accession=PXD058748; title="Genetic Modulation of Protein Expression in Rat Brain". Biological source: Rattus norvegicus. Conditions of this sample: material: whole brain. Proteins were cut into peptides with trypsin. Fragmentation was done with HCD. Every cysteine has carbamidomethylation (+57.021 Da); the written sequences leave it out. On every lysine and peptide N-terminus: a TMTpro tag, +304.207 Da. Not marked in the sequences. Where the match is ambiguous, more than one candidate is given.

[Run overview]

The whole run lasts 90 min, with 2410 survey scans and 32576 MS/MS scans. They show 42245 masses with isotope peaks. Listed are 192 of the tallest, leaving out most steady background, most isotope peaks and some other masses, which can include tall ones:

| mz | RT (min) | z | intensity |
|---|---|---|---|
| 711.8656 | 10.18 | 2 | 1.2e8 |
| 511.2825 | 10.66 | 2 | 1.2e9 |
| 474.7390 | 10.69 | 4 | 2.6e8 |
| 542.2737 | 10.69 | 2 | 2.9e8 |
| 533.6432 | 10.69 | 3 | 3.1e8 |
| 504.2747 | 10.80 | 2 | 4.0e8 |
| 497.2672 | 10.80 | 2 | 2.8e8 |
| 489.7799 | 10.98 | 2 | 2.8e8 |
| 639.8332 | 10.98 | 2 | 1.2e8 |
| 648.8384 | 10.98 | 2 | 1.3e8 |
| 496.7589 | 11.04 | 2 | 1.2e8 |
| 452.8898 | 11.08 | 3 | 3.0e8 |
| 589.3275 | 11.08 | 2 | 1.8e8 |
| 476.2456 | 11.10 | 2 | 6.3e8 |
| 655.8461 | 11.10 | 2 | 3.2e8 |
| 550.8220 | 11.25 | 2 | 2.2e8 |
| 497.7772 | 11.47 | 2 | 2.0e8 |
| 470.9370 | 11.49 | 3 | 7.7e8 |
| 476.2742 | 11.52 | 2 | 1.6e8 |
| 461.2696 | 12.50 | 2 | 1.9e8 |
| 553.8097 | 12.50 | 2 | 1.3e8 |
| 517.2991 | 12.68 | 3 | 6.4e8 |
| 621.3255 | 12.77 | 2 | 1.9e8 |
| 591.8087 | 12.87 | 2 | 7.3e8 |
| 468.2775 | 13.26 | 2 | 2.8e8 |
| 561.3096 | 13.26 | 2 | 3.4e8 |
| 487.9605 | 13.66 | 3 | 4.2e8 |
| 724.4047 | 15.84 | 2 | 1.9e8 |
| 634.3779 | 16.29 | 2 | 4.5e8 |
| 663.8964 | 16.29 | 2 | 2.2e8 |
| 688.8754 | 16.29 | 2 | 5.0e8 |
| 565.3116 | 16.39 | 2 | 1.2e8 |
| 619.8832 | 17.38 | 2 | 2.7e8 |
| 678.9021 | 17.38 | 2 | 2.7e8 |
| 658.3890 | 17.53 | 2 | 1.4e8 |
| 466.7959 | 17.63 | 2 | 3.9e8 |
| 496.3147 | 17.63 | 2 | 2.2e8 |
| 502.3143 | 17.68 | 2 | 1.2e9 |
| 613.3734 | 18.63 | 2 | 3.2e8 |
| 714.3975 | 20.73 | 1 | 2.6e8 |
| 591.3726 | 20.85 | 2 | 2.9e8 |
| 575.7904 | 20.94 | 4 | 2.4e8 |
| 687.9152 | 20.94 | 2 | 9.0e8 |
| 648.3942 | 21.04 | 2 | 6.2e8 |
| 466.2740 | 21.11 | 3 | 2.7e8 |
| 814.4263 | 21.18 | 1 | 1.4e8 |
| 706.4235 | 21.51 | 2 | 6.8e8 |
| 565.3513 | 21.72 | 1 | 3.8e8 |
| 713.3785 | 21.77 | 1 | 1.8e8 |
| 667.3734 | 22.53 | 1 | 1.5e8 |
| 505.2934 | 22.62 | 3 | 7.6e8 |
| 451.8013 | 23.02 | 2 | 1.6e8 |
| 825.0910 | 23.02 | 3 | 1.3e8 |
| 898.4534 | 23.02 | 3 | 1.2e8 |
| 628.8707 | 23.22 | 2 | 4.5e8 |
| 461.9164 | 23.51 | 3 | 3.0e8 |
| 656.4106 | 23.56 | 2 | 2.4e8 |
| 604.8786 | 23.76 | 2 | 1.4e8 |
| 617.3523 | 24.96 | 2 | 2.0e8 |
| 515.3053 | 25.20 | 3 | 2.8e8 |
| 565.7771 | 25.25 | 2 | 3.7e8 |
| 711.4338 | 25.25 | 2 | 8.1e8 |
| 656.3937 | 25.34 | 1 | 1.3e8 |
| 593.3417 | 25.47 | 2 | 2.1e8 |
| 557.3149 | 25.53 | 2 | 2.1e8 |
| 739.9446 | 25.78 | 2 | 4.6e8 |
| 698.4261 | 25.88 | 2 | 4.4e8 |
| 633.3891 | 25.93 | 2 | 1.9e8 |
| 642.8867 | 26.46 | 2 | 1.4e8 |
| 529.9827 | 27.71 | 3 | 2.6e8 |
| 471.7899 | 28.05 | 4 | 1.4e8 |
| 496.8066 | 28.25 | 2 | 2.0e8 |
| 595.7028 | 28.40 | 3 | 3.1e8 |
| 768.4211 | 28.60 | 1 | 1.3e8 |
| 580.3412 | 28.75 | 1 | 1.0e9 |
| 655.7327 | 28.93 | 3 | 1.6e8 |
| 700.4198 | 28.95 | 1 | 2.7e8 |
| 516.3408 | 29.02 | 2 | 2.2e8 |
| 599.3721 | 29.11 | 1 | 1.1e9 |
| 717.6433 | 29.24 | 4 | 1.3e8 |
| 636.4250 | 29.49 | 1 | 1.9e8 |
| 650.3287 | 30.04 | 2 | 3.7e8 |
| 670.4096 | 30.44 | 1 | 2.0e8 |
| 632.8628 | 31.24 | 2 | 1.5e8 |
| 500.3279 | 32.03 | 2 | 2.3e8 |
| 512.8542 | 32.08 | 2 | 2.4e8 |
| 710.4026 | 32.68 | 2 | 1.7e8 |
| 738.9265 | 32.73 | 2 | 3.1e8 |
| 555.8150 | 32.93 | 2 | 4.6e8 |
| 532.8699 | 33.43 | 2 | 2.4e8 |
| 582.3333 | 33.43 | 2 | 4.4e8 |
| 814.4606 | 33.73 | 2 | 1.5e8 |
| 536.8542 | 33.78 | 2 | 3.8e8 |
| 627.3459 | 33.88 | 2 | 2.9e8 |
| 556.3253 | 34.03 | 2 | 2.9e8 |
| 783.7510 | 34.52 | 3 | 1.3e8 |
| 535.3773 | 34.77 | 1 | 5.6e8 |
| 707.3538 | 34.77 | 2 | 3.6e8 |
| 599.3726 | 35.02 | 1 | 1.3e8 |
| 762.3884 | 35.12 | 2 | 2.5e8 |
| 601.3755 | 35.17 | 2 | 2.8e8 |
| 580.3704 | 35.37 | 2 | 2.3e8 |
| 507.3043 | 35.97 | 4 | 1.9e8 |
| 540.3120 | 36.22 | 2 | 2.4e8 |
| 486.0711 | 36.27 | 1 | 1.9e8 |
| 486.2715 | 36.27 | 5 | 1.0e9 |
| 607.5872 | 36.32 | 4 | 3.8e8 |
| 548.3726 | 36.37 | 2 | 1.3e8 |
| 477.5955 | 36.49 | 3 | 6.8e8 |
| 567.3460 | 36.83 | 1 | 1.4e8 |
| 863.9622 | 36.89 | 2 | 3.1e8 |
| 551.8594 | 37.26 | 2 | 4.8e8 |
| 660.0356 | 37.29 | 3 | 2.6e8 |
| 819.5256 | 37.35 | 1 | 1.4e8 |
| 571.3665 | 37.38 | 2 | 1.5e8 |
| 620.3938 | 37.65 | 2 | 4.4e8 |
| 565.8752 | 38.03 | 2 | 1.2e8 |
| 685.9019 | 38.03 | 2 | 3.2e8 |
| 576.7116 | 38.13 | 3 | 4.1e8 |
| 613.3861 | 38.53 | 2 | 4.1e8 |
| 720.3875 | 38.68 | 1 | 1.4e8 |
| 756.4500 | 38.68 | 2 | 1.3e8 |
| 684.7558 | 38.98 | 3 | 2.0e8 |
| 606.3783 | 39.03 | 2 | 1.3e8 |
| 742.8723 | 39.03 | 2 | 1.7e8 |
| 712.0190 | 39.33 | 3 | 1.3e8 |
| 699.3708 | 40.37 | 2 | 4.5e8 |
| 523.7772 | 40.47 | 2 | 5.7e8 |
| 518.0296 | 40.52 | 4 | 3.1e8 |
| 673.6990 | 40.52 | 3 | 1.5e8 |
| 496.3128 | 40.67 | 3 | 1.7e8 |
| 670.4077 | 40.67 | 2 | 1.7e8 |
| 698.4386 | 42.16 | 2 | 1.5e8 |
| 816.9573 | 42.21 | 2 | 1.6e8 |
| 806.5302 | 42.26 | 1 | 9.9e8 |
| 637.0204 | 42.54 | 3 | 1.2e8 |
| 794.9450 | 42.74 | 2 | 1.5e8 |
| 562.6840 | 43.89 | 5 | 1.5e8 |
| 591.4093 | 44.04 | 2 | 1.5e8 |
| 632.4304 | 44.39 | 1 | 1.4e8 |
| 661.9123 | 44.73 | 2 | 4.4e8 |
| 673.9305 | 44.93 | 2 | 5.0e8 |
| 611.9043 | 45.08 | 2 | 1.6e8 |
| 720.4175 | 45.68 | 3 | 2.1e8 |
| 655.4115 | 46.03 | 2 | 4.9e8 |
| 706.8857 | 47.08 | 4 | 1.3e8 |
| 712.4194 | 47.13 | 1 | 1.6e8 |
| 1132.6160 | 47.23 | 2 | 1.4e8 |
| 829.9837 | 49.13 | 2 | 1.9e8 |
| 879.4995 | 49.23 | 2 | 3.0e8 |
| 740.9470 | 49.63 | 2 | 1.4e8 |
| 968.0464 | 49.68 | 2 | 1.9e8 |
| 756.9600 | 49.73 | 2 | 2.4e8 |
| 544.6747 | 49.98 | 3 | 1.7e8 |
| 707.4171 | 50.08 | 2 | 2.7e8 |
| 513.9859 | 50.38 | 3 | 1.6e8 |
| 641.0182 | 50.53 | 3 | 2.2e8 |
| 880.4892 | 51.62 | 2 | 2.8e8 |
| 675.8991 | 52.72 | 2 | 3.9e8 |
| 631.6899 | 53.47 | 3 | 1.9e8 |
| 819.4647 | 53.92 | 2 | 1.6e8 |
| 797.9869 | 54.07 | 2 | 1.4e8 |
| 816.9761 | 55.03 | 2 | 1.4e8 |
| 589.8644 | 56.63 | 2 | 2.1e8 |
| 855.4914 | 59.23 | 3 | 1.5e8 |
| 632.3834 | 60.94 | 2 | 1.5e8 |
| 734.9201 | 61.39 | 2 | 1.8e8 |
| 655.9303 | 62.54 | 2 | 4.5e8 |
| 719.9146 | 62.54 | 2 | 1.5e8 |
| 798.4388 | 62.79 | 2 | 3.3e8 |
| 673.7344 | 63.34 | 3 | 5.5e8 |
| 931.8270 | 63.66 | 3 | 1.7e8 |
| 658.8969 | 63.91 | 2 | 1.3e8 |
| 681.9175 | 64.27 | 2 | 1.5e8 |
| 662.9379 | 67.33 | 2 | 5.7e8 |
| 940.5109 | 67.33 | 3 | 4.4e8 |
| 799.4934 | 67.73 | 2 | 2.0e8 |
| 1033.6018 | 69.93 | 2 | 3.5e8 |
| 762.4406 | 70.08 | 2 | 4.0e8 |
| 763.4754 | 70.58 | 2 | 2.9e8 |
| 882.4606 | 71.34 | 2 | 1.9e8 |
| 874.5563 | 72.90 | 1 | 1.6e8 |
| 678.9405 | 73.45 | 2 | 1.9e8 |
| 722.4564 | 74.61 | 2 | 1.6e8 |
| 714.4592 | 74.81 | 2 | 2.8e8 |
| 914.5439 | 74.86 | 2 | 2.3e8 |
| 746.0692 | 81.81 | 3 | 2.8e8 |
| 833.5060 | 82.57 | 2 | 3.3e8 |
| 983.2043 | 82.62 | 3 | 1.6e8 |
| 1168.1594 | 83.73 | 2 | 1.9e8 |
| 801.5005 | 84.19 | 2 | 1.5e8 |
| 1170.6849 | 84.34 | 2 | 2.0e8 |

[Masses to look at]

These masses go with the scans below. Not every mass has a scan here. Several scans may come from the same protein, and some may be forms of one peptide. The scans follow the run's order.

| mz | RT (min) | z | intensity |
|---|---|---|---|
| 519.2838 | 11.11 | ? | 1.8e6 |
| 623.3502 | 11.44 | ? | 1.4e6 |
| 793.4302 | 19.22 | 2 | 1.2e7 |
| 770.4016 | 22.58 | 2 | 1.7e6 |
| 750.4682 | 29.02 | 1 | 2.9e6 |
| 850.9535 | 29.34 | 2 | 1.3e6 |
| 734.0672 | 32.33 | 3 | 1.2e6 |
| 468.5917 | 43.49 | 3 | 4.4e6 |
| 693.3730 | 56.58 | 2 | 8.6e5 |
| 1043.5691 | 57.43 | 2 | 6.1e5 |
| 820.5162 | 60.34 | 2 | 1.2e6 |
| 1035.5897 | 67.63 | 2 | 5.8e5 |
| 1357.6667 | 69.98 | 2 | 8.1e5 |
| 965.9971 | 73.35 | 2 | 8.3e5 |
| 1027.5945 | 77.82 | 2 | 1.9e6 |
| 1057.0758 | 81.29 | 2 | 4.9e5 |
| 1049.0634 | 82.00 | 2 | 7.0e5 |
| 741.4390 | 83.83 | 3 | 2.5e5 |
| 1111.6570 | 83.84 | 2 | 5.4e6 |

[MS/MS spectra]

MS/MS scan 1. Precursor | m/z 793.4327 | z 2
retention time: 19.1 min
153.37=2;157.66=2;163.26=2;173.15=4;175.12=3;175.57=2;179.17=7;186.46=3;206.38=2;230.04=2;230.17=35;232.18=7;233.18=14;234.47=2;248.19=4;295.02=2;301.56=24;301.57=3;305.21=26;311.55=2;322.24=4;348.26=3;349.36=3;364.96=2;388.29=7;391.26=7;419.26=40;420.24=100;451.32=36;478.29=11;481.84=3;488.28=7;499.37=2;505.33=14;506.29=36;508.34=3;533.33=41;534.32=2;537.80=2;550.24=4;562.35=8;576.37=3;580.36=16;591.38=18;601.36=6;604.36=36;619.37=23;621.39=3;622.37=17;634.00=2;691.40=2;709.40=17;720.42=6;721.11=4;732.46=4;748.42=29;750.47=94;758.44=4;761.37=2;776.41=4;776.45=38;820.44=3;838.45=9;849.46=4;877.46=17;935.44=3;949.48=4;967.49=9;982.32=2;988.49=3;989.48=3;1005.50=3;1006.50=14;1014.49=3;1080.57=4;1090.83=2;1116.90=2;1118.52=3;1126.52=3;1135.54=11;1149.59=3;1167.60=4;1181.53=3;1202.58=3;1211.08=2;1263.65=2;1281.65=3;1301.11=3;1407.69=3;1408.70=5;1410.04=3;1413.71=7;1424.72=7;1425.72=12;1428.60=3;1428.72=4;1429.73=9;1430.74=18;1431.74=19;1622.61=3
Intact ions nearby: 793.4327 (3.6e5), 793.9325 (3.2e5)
Assignment: NSIEEEEK
Confidence: confident
Source protein: Proton myo-inositol cotransporter (Slc2a13, Q921A2)
Identified fragments:
451.32 → y(1)
580.36 → y(2)
709.40 → y(3)
838.45 → y(4)
967.49 → y(5)
1080.57 → y(6)
1167.60 → y(7)
419.26 → b(1)
506.29 → b(2)
619.37 → b(3)
748.42 → b(4)
877.46 → b(5)
1006.50 → b(6)
1135.54 → b(7)
562.35 → y(2)-H2O
691.40 → y(3)-H2O
820.44 → y(4)-H2O
949.48 → y(5)-H2O
1149.59 → y(7)-H2O
488.28 → b(2)-H2O
601.36 → b(3)-H2O
988.49 → b(6)-H2O
989.48 → b(6)-NH3
1118.52 → b(7)-NH3
391.26 → a(1)
478.29 → a(2)
591.38 → a(3)
720.42 → a(4)
849.46 → a(5)
305.21 → intact tag

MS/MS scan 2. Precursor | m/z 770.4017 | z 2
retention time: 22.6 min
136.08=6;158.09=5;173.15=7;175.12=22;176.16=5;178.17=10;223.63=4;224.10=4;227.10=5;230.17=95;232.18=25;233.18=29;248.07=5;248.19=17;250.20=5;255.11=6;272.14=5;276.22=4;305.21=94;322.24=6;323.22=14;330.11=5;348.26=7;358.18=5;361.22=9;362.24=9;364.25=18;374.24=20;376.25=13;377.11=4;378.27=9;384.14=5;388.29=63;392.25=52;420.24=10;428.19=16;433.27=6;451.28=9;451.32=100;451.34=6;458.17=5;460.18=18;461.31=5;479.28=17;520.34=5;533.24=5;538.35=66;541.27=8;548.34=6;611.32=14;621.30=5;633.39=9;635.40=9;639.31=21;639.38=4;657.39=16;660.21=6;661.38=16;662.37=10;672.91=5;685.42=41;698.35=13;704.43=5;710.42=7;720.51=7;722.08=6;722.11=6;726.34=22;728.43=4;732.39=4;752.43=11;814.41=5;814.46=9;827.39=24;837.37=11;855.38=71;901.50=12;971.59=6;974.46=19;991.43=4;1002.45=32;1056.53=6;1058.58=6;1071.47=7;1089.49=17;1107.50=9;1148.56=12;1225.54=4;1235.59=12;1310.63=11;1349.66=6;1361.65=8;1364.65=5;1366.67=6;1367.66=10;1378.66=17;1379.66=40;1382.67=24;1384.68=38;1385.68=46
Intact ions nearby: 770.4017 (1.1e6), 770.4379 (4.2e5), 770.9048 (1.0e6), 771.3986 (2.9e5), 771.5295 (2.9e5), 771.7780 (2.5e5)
Assignment: SSCSEFSK
Confidence: confident
Source protein: Dedicator of cytokinesis 7 (Dock7, A0A8I6ACL2)
Identified fragments:
451.32 → y(1)
538.35 → y(2)
685.42 → y(3)
814.46 → y(4)
901.50 → y(5)
1148.56 → y(7)
392.25 → b(1)
479.28 → b(2)
639.31 → b(3)
726.34 → b(4)
855.38 → b(5)
1002.45 → b(6)
1089.49 → b(7)
520.34 → y(2)-H2O
621.30 → b(3)-H2O
837.37 → b(5)-H2O
1071.47 → b(7)-H2O
364.25 → a(1)
451.28 → a(2)
611.32 → a(3)
698.35 → a(4)
827.39 → a(5)
974.46 → a(6)
377.11 → CSE internal
305.21 → intact tag

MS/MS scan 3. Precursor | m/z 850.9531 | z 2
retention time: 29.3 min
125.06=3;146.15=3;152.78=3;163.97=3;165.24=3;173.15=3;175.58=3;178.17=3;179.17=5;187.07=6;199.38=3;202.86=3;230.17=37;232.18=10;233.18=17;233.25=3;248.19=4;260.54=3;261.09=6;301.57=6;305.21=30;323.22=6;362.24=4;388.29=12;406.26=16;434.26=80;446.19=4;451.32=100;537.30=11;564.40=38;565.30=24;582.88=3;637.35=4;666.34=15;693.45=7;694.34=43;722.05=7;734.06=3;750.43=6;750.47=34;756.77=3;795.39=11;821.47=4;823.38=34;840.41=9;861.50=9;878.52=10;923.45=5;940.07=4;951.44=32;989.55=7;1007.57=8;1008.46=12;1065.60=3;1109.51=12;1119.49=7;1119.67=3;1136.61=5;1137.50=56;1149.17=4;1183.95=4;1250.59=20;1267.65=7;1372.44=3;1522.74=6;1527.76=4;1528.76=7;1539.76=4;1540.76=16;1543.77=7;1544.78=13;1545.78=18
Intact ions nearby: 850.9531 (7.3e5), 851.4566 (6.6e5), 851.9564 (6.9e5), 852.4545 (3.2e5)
Assignment: EMEEQGEIK
Confidence: confident
Source protein: Ecotropic viral integration site 5 (Evi5, A0A8I5ZM01)
Identified fragments:
451.32 → y(1)
564.40 → y(2)
693.45 → y(3)
750.47 → y(4)
878.52 → y(5)
1007.57 → y(6)
1136.61 → y(7)
1267.65 → y(8)
434.26 → b(1)
565.30 → b(2)
694.34 → b(3)
823.38 → b(4)
951.44 → b(5)
1008.46 → b(6)
1137.50 → b(7)
1250.59 → b(8)
861.50 → y(5)-NH3
989.55 → y(6)-H2O
1119.49 → b(7)-H2O
406.26 → a(1)
537.30 → a(2)
666.34 → a(3)
795.39 → a(4)
923.45 → a(5)
1109.51 → a(7)
187.07 → GE internal
261.09 → ME internal
305.21 → intact tag

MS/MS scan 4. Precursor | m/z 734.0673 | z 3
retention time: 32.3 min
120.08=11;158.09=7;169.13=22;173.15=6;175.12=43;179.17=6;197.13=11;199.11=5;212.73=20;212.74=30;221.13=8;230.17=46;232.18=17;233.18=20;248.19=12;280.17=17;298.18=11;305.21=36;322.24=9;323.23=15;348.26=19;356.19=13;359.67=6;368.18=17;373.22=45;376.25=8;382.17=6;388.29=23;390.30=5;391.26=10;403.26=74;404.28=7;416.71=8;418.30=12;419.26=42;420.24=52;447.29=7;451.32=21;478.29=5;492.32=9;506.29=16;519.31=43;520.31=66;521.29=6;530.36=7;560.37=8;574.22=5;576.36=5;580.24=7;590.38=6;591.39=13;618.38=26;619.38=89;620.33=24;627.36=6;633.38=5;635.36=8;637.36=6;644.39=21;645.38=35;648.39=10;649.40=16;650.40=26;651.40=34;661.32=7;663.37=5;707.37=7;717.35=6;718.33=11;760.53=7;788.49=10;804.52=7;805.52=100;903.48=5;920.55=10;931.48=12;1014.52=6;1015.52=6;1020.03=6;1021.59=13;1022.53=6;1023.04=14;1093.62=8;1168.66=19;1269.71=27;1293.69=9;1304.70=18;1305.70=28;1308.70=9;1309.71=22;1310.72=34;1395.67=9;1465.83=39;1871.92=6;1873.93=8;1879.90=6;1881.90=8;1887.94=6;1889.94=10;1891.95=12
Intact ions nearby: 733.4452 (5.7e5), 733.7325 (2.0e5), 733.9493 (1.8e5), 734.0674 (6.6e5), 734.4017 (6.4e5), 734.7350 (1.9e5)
Assignment: NSNDPVTFTDKPTR
Confidence: confident
Source protein: Platelet endothelial cell adhesion molecule (Pecam1, Q3SWT0)
Identified fragments:
175.12 → y(1)
373.22 → y(3)
805.52 → y(4)
403.26 → y(4) 2+
920.55 → y(5)
1021.59 → y(6)
1168.66 → y(7)
1269.71 → y(8)
635.36 → y(8) 2+
1465.83 → y(10)
419.26 → b(1)
506.29 → b(2)
620.33 → b(3)
931.48 → b(6)
1395.67 → b(10)
158.09 → y(1)-NH3
356.19 → y(3)-NH3
788.49 → y(4)-NH3
717.35 → b(4)-H2O
718.33 → b(4)-NH3
1014.52 → b(7)-H2O
391.26 → a(1)
478.29 → a(2)
903.48 → a(6)
280.17 → PVT-H2O internal
298.18 → PVT internal
645.38 → DKP internal
661.32 → PVTFTD internal
120.08 → imm(F)
305.21 → intact tag
1015.52 → b(7)-H2O M+1

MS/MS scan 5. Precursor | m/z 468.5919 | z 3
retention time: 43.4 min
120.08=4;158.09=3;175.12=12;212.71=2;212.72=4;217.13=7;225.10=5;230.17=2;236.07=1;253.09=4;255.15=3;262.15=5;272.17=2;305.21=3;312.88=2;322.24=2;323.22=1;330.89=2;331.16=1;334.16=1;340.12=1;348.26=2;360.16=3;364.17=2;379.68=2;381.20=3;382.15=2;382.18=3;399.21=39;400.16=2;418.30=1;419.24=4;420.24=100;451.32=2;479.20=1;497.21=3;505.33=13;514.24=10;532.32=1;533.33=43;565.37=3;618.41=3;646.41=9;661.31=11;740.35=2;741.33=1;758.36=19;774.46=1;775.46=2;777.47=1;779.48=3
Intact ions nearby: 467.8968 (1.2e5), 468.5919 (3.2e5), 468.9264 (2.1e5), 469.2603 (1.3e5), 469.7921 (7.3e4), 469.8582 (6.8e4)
Assignment: DILPFDHSR
Confidence: confident
Source protein: Tyrosine-protein phosphatase non-receptor type 12 (Ptpn12, A6K5C4)
Identified fragments:
175.12 → y(1)
262.15 → y(2)
399.21 → y(3)
514.24 → y(4)
661.31 → y(5)
331.16 → y(5) 2+
758.36 → y(6)
379.68 → y(6) 2+
420.24 → b(1)
533.33 → b(2)
646.41 → b(3)
158.09 → y(1)-NH3
381.20 → y(3)-H2O
382.18 → y(3)-NH3
497.21 → y(4)-NH3
740.35 → y(6)-H2O
741.33 → y(6)-NH3
505.33 → a(2)
618.41 → a(3)
225.10 → HS internal
253.09 → DH internal
340.12 → DHS internal
360.16 → PFD internal
400.16 → FDH internal
120.08 → imm(F)
305.21 → intact tag

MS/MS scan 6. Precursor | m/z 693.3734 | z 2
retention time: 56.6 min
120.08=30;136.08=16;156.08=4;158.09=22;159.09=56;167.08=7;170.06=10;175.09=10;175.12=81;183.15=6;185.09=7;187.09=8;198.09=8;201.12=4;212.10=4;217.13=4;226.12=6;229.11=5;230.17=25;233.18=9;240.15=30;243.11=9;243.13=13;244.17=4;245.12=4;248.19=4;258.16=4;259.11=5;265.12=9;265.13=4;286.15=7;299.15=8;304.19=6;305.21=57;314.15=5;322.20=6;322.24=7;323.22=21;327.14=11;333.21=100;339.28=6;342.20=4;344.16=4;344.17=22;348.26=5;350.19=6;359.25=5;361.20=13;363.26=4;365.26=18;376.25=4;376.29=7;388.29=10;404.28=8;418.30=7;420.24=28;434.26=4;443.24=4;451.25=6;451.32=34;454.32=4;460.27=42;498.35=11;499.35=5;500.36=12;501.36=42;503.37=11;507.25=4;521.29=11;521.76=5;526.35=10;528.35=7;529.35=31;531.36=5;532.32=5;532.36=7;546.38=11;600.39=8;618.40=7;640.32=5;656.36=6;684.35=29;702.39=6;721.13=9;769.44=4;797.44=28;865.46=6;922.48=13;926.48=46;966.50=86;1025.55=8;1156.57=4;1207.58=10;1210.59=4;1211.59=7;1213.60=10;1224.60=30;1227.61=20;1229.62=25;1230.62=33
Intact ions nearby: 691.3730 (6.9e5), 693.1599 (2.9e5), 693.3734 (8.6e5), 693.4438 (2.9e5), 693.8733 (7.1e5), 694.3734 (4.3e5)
Assignment: DTYLEVWR
Confidence: confident
Source protein: Solute carrier family 35, member D3 (Slc35d3, D4A5L7)
Identified fragments:
175.12 → y(1)
361.20 → y(2)
460.27 → y(3)
702.39 → y(5)
865.46 → y(6)
966.50 → y(7)
420.24 → b(1)
521.29 → b(2)
684.35 → b(3)
797.44 → b(4)
926.48 → b(5)
1025.55 → b(6)
158.09 → y(1)-NH3
344.17 → y(2)-NH3
443.24 → y(3)-NH3
286.15 → y(4)-H2O 2+
656.36 → a(3)
769.44 → a(4)
342.20 → LEV internal
507.25 → TYLE internal
136.08 → imm(Y)
159.09 → imm(W)
305.21 → intact tag

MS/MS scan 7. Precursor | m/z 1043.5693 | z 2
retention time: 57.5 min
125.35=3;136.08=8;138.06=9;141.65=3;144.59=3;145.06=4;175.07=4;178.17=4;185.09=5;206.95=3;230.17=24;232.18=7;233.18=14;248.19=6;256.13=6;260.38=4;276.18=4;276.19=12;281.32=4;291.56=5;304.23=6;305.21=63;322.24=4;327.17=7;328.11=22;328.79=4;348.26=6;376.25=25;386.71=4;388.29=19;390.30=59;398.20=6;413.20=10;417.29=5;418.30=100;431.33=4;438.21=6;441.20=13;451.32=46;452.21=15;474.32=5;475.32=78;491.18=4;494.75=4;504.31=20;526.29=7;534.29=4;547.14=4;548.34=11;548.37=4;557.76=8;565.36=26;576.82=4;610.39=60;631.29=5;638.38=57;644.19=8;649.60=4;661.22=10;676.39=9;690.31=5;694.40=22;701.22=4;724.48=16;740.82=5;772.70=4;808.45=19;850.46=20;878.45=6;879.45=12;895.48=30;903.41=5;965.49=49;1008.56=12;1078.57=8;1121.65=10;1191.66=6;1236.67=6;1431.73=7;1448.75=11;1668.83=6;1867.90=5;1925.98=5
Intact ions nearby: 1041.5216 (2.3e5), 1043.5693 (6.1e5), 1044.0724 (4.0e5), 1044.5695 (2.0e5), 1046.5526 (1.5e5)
Assignment: IGYPDDIISNENK
Confidence: confident
Source protein: Neprilysin (Mme, P07861)
Identified fragments:
451.32 → y(1)
565.36 → y(2)
694.40 → y(3)
808.45 → y(4)
895.48 → y(5)
1008.56 → y(6)
1121.65 → y(7)
1236.67 → y(8)
1448.75 → y(10)
1668.83 → y(12)
418.30 → b(1)
475.32 → b(2)
638.38 → b(3)
850.46 → b(5)
965.49 → b(6)
1078.57 → b(7)
1191.66 → b(8)
548.34 → y(2)-NH3
676.39 → y(3)-H2O
878.45 → y(5)-NH3
1431.73 → y(10)-NH3
390.30 → a(1)
610.39 → a(3)
328.11 → PDD internal
441.20 → PDDI internal
491.18 → YPDD internal
136.08 → imm(Y)
305.21 → intact tag

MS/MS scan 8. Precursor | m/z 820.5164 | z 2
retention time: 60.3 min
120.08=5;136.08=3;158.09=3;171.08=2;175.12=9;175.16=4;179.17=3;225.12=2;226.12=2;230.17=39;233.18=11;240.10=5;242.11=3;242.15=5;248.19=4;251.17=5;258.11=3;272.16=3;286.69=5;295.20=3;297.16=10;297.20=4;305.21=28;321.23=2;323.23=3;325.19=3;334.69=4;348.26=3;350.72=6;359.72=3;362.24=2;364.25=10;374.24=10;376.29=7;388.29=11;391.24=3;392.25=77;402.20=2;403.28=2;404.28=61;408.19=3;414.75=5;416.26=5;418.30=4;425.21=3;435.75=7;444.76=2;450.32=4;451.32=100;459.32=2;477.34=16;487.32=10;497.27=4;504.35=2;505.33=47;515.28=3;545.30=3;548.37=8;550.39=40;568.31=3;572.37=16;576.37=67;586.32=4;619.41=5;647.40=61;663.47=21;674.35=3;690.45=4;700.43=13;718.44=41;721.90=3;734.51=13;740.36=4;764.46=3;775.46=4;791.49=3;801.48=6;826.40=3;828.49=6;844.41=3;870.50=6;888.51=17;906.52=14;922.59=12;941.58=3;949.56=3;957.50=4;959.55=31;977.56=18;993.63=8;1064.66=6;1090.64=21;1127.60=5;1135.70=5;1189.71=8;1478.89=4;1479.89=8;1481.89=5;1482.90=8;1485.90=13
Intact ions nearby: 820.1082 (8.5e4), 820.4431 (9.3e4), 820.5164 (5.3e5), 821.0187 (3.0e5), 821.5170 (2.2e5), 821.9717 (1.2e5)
Assignment: SIAAATSALVK
Confidence: confident
Source protein: Talin 1 (Tln1, G3V852)
Identified fragments:
451.32 → y(1)
550.39 → y(2)
663.47 → y(3)
734.51 → y(4)
922.59 → y(6)
993.63 → y(7)
1064.66 → y(8)
1135.70 → y(9)
392.25 → b(1)
505.33 → b(2)
576.37 → b(3)
647.40 → b(4)
718.44 → b(5)
906.52 → b(7)
977.56 → b(8)
1090.64 → b(9)
1189.71 → b(10)
487.32 → b(2)-H2O
700.43 → b(5)-H2O
801.48 → b(6)-H2O
888.51 → b(7)-H2O
959.55 → b(8)-H2O
364.25 → a(1)
477.34 → a(2)
548.37 → a(3)
619.41 → a(4)
690.45 → a(5)
949.56 → a(8)
272.16 → SAL internal
305.21 → intact tag

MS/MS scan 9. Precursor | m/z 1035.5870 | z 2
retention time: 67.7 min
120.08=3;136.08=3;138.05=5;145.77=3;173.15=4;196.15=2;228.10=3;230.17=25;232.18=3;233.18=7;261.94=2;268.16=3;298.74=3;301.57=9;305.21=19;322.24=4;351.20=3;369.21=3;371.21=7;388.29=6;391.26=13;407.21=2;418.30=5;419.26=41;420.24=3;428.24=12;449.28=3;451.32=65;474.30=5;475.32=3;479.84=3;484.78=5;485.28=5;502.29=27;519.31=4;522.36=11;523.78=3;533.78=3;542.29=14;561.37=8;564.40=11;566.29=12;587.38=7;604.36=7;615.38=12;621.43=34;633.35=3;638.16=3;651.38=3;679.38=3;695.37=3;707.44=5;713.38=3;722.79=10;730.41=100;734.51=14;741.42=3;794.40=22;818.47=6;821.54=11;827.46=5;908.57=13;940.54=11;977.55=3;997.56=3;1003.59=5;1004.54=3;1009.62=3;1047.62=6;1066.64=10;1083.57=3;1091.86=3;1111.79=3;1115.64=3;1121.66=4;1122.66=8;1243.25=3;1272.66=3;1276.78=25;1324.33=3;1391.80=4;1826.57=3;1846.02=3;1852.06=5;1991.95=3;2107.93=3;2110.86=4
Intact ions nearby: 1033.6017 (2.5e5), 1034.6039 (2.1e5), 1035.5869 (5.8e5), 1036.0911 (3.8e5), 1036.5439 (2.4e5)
Assignment: NM(ox)IDPLGTSSLGLK
Confidence: confident
Source protein: Sodium- and chloride-dependent glycine transporter 2 (Slc6a5, P58295)
Identified fragments:
451.32 → y(1)
564.40 → y(2)
621.43 → y(3)
734.51 → y(4)
821.54 → y(5)
908.57 → y(6)
1009.62 → y(7)
1066.64 → y(8)
1276.78 → y(10)
1391.80 → y(11)
419.26 → b(1)
566.29 → b(2)
679.38 → b(3)
794.40 → b(4)
1004.54 → b(6)
502.29 → b(2)-CH4SO
615.38 → b(3)-CH4SO
730.41 → b(4)-CH4SO
827.46 → b(5)-CH4SO
940.54 → b(6)-CH4SO
997.56 → b(7)-CH4SO
391.26 → a(1)
651.38 → a(3)
1003.59 → p-CH4SO 2+
268.16 → PLG internal
369.21 → PLGT internal
305.21 → intact tag

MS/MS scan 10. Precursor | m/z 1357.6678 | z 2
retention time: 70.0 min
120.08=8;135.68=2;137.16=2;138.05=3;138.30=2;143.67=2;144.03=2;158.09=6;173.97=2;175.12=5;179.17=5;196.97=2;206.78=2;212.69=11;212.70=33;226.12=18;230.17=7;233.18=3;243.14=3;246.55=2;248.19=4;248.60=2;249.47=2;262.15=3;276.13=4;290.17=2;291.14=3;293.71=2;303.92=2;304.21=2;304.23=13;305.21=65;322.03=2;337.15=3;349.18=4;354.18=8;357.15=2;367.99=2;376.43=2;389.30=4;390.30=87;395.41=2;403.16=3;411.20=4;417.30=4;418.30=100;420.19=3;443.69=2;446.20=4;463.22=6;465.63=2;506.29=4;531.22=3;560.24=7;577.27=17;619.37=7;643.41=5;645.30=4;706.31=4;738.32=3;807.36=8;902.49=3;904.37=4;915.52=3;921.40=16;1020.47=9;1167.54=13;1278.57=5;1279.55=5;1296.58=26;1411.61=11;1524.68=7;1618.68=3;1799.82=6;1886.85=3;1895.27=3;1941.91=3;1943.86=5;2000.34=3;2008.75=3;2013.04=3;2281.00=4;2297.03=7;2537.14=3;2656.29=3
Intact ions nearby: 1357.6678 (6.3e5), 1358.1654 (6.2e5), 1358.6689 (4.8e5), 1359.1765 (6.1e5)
Assignment: LPQQGSFQIDEFVNTENNSSR
Confidence: confident
Source protein: Jouberin (Ahi1, Q6DTM3)
Identified fragments:
175.12 → y(1)
262.15 → y(2)
349.18 → y(3)
463.22 → y(4)
577.27 → y(5)
706.31 → y(6)
807.36 → y(7)
921.40 → y(8)
1020.47 → y(9)
1167.54 → y(10)
1296.58 → y(11)
1411.61 → y(12)
1524.68 → y(13)
1799.82 → y(15)
1886.85 → y(16)
1943.86 → y(17)
2297.03 → y(20)
418.30 → b(1)
643.41 → b(3)
915.52 → b(6)
158.09 → y(1)-NH3
446.20 → y(4)-NH3
560.24 → y(5)-NH3
904.37 → y(8)-NH3
1278.57 → y(11)-H2O
1279.55 → y(11)-NH3
390.30 → a(1)
226.12 → PQ internal
276.13 → FQ internal
354.18 → PQQ internal
411.20 → PQQG internal
420.19 → QGSF internal
645.30 → PQQGSF internal
120.08 → imm(F)
305.21 → intact tag

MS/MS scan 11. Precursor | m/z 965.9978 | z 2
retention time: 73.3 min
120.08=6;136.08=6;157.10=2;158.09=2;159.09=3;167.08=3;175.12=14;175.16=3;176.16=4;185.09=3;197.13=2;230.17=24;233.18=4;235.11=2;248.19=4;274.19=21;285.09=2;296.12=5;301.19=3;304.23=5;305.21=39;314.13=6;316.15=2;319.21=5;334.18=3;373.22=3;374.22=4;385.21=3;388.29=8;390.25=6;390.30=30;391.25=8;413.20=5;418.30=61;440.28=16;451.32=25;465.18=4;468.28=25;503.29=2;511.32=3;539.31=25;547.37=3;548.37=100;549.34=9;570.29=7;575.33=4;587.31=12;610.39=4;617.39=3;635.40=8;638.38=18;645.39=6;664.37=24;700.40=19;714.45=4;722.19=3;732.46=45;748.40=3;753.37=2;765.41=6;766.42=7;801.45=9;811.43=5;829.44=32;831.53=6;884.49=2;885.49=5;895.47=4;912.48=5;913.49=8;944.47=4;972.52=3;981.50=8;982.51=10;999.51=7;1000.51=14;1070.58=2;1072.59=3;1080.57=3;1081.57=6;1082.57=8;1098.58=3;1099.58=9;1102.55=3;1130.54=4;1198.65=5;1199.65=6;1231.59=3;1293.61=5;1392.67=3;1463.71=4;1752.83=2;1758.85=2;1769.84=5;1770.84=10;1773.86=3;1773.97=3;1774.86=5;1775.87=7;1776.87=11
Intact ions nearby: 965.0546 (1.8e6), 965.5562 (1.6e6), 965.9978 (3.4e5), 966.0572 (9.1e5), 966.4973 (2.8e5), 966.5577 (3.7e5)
Assignment: YAVYWDELPSEVR
Confidence: confident
Source protein: DDHD domain containing 2 (Ddhd2, D3ZJ91)
Identified fragments:
175.12 → y(1)
274.19 → y(2)
587.31 → y(5)
700.40 → y(6)
829.44 → y(7)
944.47 → y(8)
1130.54 → y(9)
1293.61 → y(10)
1392.67 → y(11)
1463.71 → y(12)
468.28 → b(1)
539.31 → b(2)
638.38 → b(3)
801.45 → b(4)
1102.55 → b(6)
1231.59 → b(7)
158.09 → y(1)-NH3
570.29 → y(5)-NH3
811.43 → y(7)-H2O
440.28 → a(1)
511.32 → a(2)
610.39 → a(3)
296.12 → PSE-H2O internal
314.13 → PSE internal
316.15 → SEV internal
334.18 → AVY internal
413.20 → PSEV internal
465.18 → YWD internal
136.08 → imm(Y)
159.09 → imm(W)
305.21 → intact tag

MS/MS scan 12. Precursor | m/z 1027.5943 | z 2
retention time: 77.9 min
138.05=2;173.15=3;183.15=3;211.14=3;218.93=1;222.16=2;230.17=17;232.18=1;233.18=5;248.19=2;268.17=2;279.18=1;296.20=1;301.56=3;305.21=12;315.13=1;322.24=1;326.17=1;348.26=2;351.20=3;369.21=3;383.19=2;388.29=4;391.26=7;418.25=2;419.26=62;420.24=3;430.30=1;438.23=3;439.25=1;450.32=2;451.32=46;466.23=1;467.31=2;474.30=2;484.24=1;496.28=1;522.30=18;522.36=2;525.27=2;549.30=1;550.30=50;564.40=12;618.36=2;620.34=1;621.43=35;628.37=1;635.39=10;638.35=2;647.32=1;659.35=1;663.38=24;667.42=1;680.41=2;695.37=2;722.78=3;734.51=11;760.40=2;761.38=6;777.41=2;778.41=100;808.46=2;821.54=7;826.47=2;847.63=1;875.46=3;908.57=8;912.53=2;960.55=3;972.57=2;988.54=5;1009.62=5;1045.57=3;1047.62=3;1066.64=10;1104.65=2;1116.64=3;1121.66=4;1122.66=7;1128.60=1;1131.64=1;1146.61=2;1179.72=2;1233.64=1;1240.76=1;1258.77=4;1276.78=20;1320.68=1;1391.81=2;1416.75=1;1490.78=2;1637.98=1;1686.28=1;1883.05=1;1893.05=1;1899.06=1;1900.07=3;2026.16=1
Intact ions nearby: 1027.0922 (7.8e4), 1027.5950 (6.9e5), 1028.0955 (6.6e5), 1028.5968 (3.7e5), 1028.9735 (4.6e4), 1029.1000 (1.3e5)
Relative to scan 9, this peptide measures about 15.99 Da lighter. Recurring here: that scan's y(3), y(4), y(5), y(6), y(7), y(8), y(10) and y(11). Moved by the same mass: that scan's b(2) to 550.30, b(3) to 663.38, b(4) to 778.41, b(6) to 988.54.
Assignment: NMIDPLGTSSLGLK
Confidence: confident
Source protein: Sodium- and chloride-dependent glycine transporter 2 (Slc6a5, P58295)
Identified fragments:
451.32 → y(1)
564.40 → y(2)
621.43 → y(3)
734.51 → y(4)
821.54 → y(5)
908.57 → y(6)
1009.62 → y(7)
1066.64 → y(8)
1179.72 → y(9)
1276.78 → y(10)
1391.81 → y(11)
419.26 → b(1)
550.30 → b(2)
663.38 → b(3)
778.41 → b(4)
875.46 → b(5)
988.54 → b(6)
1045.57 → b(7)
1146.61 → b(8)
1233.64 → b(9)
1320.68 → b(10)
1490.78 → b(12)
1258.77 → y(10)-H2O
760.40 → b(4)-H2O
761.38 → b(4)-NH3
1128.60 → b(8)-H2O
391.26 → a(1)
522.30 → a(2)
635.39 → a(3)
960.55 → a(6)
183.15 → PL-CO internal
211.14 → PL internal
268.17 → PLG internal
326.17 → IDP internal
369.21 → PLGT internal
383.19 → DPLG internal
439.25 → IDPL internal
305.21 → intact tag

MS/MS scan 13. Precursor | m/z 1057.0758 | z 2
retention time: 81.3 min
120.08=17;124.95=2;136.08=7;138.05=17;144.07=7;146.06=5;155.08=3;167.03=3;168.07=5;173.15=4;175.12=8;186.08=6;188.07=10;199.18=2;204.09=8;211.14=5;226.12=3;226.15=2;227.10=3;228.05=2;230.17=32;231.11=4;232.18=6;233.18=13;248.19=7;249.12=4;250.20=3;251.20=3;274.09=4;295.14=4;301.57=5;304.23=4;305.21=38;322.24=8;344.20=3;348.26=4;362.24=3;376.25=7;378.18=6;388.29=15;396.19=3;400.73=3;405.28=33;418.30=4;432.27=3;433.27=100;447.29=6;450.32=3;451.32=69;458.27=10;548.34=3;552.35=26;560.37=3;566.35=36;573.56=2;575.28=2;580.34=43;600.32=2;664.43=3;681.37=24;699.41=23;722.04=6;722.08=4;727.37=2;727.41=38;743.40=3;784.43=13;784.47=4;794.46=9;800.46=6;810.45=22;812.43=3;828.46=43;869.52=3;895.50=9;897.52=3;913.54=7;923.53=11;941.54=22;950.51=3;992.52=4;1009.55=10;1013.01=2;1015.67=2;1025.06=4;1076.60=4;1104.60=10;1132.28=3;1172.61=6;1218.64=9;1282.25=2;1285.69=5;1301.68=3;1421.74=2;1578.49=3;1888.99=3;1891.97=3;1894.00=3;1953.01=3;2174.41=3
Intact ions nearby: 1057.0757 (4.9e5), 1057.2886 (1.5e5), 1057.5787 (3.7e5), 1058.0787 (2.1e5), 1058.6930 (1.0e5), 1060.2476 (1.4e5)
Assignment: QFFTLYNTLDDK
Confidence: confident
Source protein: Coiled-coil domain-containing protein 93 (Ccdc93, Q5BJT7)
Identified fragments:
451.32 → y(1)
566.35 → y(2)
681.37 → y(3)
794.46 → y(4)
895.50 → y(5)
1009.55 → y(6)
1172.61 → y(7)
1285.69 → y(8)
433.27 → b(1)
580.34 → b(2)
727.41 → b(3)
828.46 → b(4)
941.54 → b(5)
1104.60 → b(6)
1218.64 → b(7)
548.34 → y(2)-H2O
992.52 → y(6)-NH3
810.45 → b(4)-H2O
923.53 → b(5)-H2O
1301.68 → b(8)-H2O
405.28 → a(1)
552.35 → a(2)
699.41 → a(3)
800.46 → a(4)
913.54 → a(5)
1076.60 → a(6)
231.11 → FT-H2O internal
249.12 → FT internal
295.14 → FF internal
378.18 → FFT-H2O internal
396.19 → FFT internal
120.08 → imm(F)
136.08 → imm(Y)
305.21 → intact tag

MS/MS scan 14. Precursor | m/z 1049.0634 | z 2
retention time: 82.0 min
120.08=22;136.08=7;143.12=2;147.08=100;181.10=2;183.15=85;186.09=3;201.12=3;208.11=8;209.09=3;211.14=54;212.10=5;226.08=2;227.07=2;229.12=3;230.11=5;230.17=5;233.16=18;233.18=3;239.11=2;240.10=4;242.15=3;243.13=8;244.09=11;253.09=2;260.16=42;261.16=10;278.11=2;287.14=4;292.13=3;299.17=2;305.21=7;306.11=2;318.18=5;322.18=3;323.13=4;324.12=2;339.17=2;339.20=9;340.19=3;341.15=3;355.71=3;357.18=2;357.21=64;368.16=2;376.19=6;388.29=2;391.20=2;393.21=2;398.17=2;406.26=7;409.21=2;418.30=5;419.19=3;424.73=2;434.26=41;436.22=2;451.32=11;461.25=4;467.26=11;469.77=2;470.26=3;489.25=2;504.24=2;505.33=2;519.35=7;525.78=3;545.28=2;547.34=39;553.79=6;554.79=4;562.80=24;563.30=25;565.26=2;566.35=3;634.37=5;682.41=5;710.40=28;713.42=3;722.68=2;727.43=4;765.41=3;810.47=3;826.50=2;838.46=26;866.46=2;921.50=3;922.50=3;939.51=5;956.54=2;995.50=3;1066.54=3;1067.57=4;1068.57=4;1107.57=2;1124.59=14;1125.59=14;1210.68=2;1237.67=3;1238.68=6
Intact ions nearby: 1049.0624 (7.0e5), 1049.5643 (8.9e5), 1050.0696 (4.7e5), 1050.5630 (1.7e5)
Assignment: EIYQTQGIFLDQPLQ
Confidence: confident
Source protein: DDHD domain containing 2 (Ddhd2, D3ZJ91)
Identified fragments:
147.08 → y(1)
260.16 → y(2)
357.21 → y(3)
434.26 → b(1)
547.34 → b(2)
710.40 → b(3)
838.46 → b(4)
939.51 → b(5)
1067.57 → b(6)
1124.59 → b(7)
1237.67 → b(8)
242.15 → y(2)-H2O
243.13 → y(2)-NH3
339.20 → y(3)-H2O
340.19 → y(3)-NH3
467.26 → y(4)-H2O
921.50 → b(5)-H2O
1107.57 → b(7)-NH3
406.26 → a(1)
519.35 → a(2)
682.41 → a(3)
810.47 → a(4)
183.15 → PL-CO internal
186.09 → QG internal
201.12 → LD-CO internal
211.14 → PL internal
212.10 → QT-H2O internal
229.12 → LD internal
230.11 → QT internal
233.16 → IF-CO internal
244.09 → DQ internal
261.16 → IF internal
287.14 → TQG internal
292.13 → YQ internal
299.17 → QGI internal
318.18 → GIF internal
341.15 → DQP internal
357.18 → LDQ internal
376.19 → FLD internal
504.24 → FLDQ internal
120.08 → imm(F)
136.08 → imm(Y)
305.21 → intact tag
922.50 → b(5)-H2O M+1
1068.57 → b(6) M+1
1125.59 → b(7) M+1

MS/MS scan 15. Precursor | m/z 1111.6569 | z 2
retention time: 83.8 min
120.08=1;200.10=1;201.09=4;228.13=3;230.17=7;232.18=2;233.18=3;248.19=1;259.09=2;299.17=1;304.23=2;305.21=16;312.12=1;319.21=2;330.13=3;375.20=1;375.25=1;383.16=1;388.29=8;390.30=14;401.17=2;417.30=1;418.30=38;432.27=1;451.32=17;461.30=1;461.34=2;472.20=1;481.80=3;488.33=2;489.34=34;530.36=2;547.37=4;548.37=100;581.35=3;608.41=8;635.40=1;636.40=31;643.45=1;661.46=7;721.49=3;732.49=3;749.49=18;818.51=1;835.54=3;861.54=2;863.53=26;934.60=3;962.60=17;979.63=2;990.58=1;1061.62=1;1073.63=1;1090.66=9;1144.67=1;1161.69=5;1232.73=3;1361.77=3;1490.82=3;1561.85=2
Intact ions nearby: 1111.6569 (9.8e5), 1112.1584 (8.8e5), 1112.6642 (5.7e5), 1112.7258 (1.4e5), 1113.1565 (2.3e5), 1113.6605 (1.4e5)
Assignment: LAFLNVQAAEEALPK
Confidence: confident
Source protein: Glycerol-3-phosphate dehydrogenase, mitochondrial (Gpd2, P35571)
Identified fragments:
451.32 → y(1)
548.37 → y(2)
661.46 → y(3)
732.49 → y(4)
861.54 → y(5)
990.58 → y(6)
1061.62 → y(7)
418.30 → b(1)
489.34 → b(2)
636.40 → b(3)
749.49 → b(4)
863.53 → b(5)
962.60 → b(6)
1090.66 → b(7)
1161.69 → b(8)
1232.73 → b(9)
1361.77 → b(10)
1490.82 → b(11)
1561.85 → b(12)
530.36 → y(2)-H2O
643.45 → y(3)-H2O
1073.63 → b(7)-NH3
1144.67 → b(8)-NH3
390.30 → a(1)
461.34 → a(2)
608.41 → a(3)
721.49 → a(4)
835.54 → a(5)
934.60 → a(6)
200.10 → QA internal
201.09 → AE internal
228.13 → LN internal
259.09 → EE internal
299.17 → VQA internal
312.12 → AEE-H2O internal
330.13 → AEE internal
375.20 → FLN internal
401.17 → AAEE internal
120.08 → imm(F)
305.21 → intact tag

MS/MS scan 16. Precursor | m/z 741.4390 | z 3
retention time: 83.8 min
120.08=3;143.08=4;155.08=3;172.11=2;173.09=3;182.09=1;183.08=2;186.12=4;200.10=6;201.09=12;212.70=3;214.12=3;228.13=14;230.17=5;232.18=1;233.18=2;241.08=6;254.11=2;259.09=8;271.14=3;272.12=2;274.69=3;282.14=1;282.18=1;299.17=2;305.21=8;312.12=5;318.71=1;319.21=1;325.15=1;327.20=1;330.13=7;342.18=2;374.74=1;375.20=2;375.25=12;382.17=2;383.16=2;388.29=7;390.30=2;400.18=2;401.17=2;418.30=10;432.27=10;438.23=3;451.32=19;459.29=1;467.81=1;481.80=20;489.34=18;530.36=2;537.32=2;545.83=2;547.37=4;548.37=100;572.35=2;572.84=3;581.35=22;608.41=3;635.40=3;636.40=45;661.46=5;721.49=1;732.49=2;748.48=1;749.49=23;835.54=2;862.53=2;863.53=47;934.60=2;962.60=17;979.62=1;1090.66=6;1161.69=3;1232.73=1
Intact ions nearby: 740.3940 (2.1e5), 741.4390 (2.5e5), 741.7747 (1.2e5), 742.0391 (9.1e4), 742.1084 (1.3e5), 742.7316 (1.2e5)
The same neutral mass as scan 15, at another charge and at about the same time. Recurring here: that scan's b(6), b(7), b(8), b(9), y(1), y(2), y(3) and y(4).
Assignment: LAFLNVQAAEEALPK
Confidence: confident
Source protein: Glycerol-3-phosphate dehydrogenase, mitochondrial (Gpd2, P35571)
Identified fragments:
451.32 → y(1)
548.37 → y(2)
274.69 → y(2) 2+
661.46 → y(3)
732.49 → y(4)
418.30 → b(1)
489.34 → b(2)
636.40 → b(3)
749.49 → b(4)
863.53 → b(5)
962.60 → b(6)
1090.66 → b(7)
1161.69 → b(8)
1232.73 → b(9)
530.36 → y(2)-H2O
390.30 → a(1)
608.41 → a(3)
721.49 → a(4)
835.54 → a(5)
934.60 → a(6)
143.08 → AA internal
172.11 → QA-CO internal
173.09 → AE-CO internal
183.08 → AE-H2O internal
186.12 → NV-CO internal
200.10 → QA internal
201.09 → AE internal
214.12 → NV internal
228.13 → LN internal
241.08 → EE-H2O internal
254.11 → AAE-H2O internal
259.09 → EE internal
271.14 → QAA internal
272.12 → AAE internal
282.18 → ALP internal
299.17 → VQA internal
312.12 → AEE-H2O internal
327.20 → LNV internal
330.13 → AEE internal
342.18 → NVQ internal
375.20 → FLN internal
400.18 → QAAE internal
401.17 → AAEE internal
120.08 → imm(F)
305.21 → intact tag

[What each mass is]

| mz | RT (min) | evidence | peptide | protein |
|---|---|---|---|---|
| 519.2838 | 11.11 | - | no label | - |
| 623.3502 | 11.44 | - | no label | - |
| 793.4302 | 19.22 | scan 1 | NSIEEEEK | Slc2a13 |
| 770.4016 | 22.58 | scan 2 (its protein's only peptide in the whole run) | SSCSEFSK | Dock7 (rests on one peptide) |
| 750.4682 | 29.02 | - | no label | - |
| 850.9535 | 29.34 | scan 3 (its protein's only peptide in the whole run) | EMEEQGEIK | Evi5 (rests on one peptide) |
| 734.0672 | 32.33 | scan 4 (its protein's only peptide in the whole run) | NSNDPVTFTDKPTR | Pecam1 (rests on one peptide) |
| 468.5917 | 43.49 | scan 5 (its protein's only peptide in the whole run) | DILPFDHSR | Ptpn12 (rests on one peptide) |
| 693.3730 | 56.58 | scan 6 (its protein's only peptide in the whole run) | DTYLEVWR | Slc35d3 (rests on one peptide) |
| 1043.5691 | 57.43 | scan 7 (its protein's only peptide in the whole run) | IGYPDDIISNENK | Mme (rests on one peptide) |
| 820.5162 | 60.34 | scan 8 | SIAAATSALVK | Tln1 |
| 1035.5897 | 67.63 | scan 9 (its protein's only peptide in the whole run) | NM(ox)IDPLGTSSLGLK | Slc6a5 (rests on one peptide) |
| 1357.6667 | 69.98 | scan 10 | LPQQGSFQIDEFVNTENNSSR | Ahi1 |
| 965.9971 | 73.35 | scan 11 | YAVYWDELPSEVR | Ddhd2 |
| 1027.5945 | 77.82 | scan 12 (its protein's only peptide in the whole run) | NMIDPLGTSSLGLK | Slc6a5 (rests on one peptide) |
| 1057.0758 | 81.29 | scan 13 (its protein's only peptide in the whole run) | QFFTLYNTLDDK | Ccdc93 (rests on one peptide) |
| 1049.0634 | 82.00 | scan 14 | EIYQTQGIFLDQPLQ | Ddhd2 |
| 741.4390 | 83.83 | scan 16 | LAFLNVQAAEEALPK | Gpd2 |
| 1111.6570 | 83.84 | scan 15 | LAFLNVQAAEEALPK | Gpd2 |

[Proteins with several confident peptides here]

- Scans 11 and 14: 2 peptides of DDHD domain containing 2 (Ddhd2, D3ZJ91). These scans cover residues 99-111 and 685-699 of its 699 residues.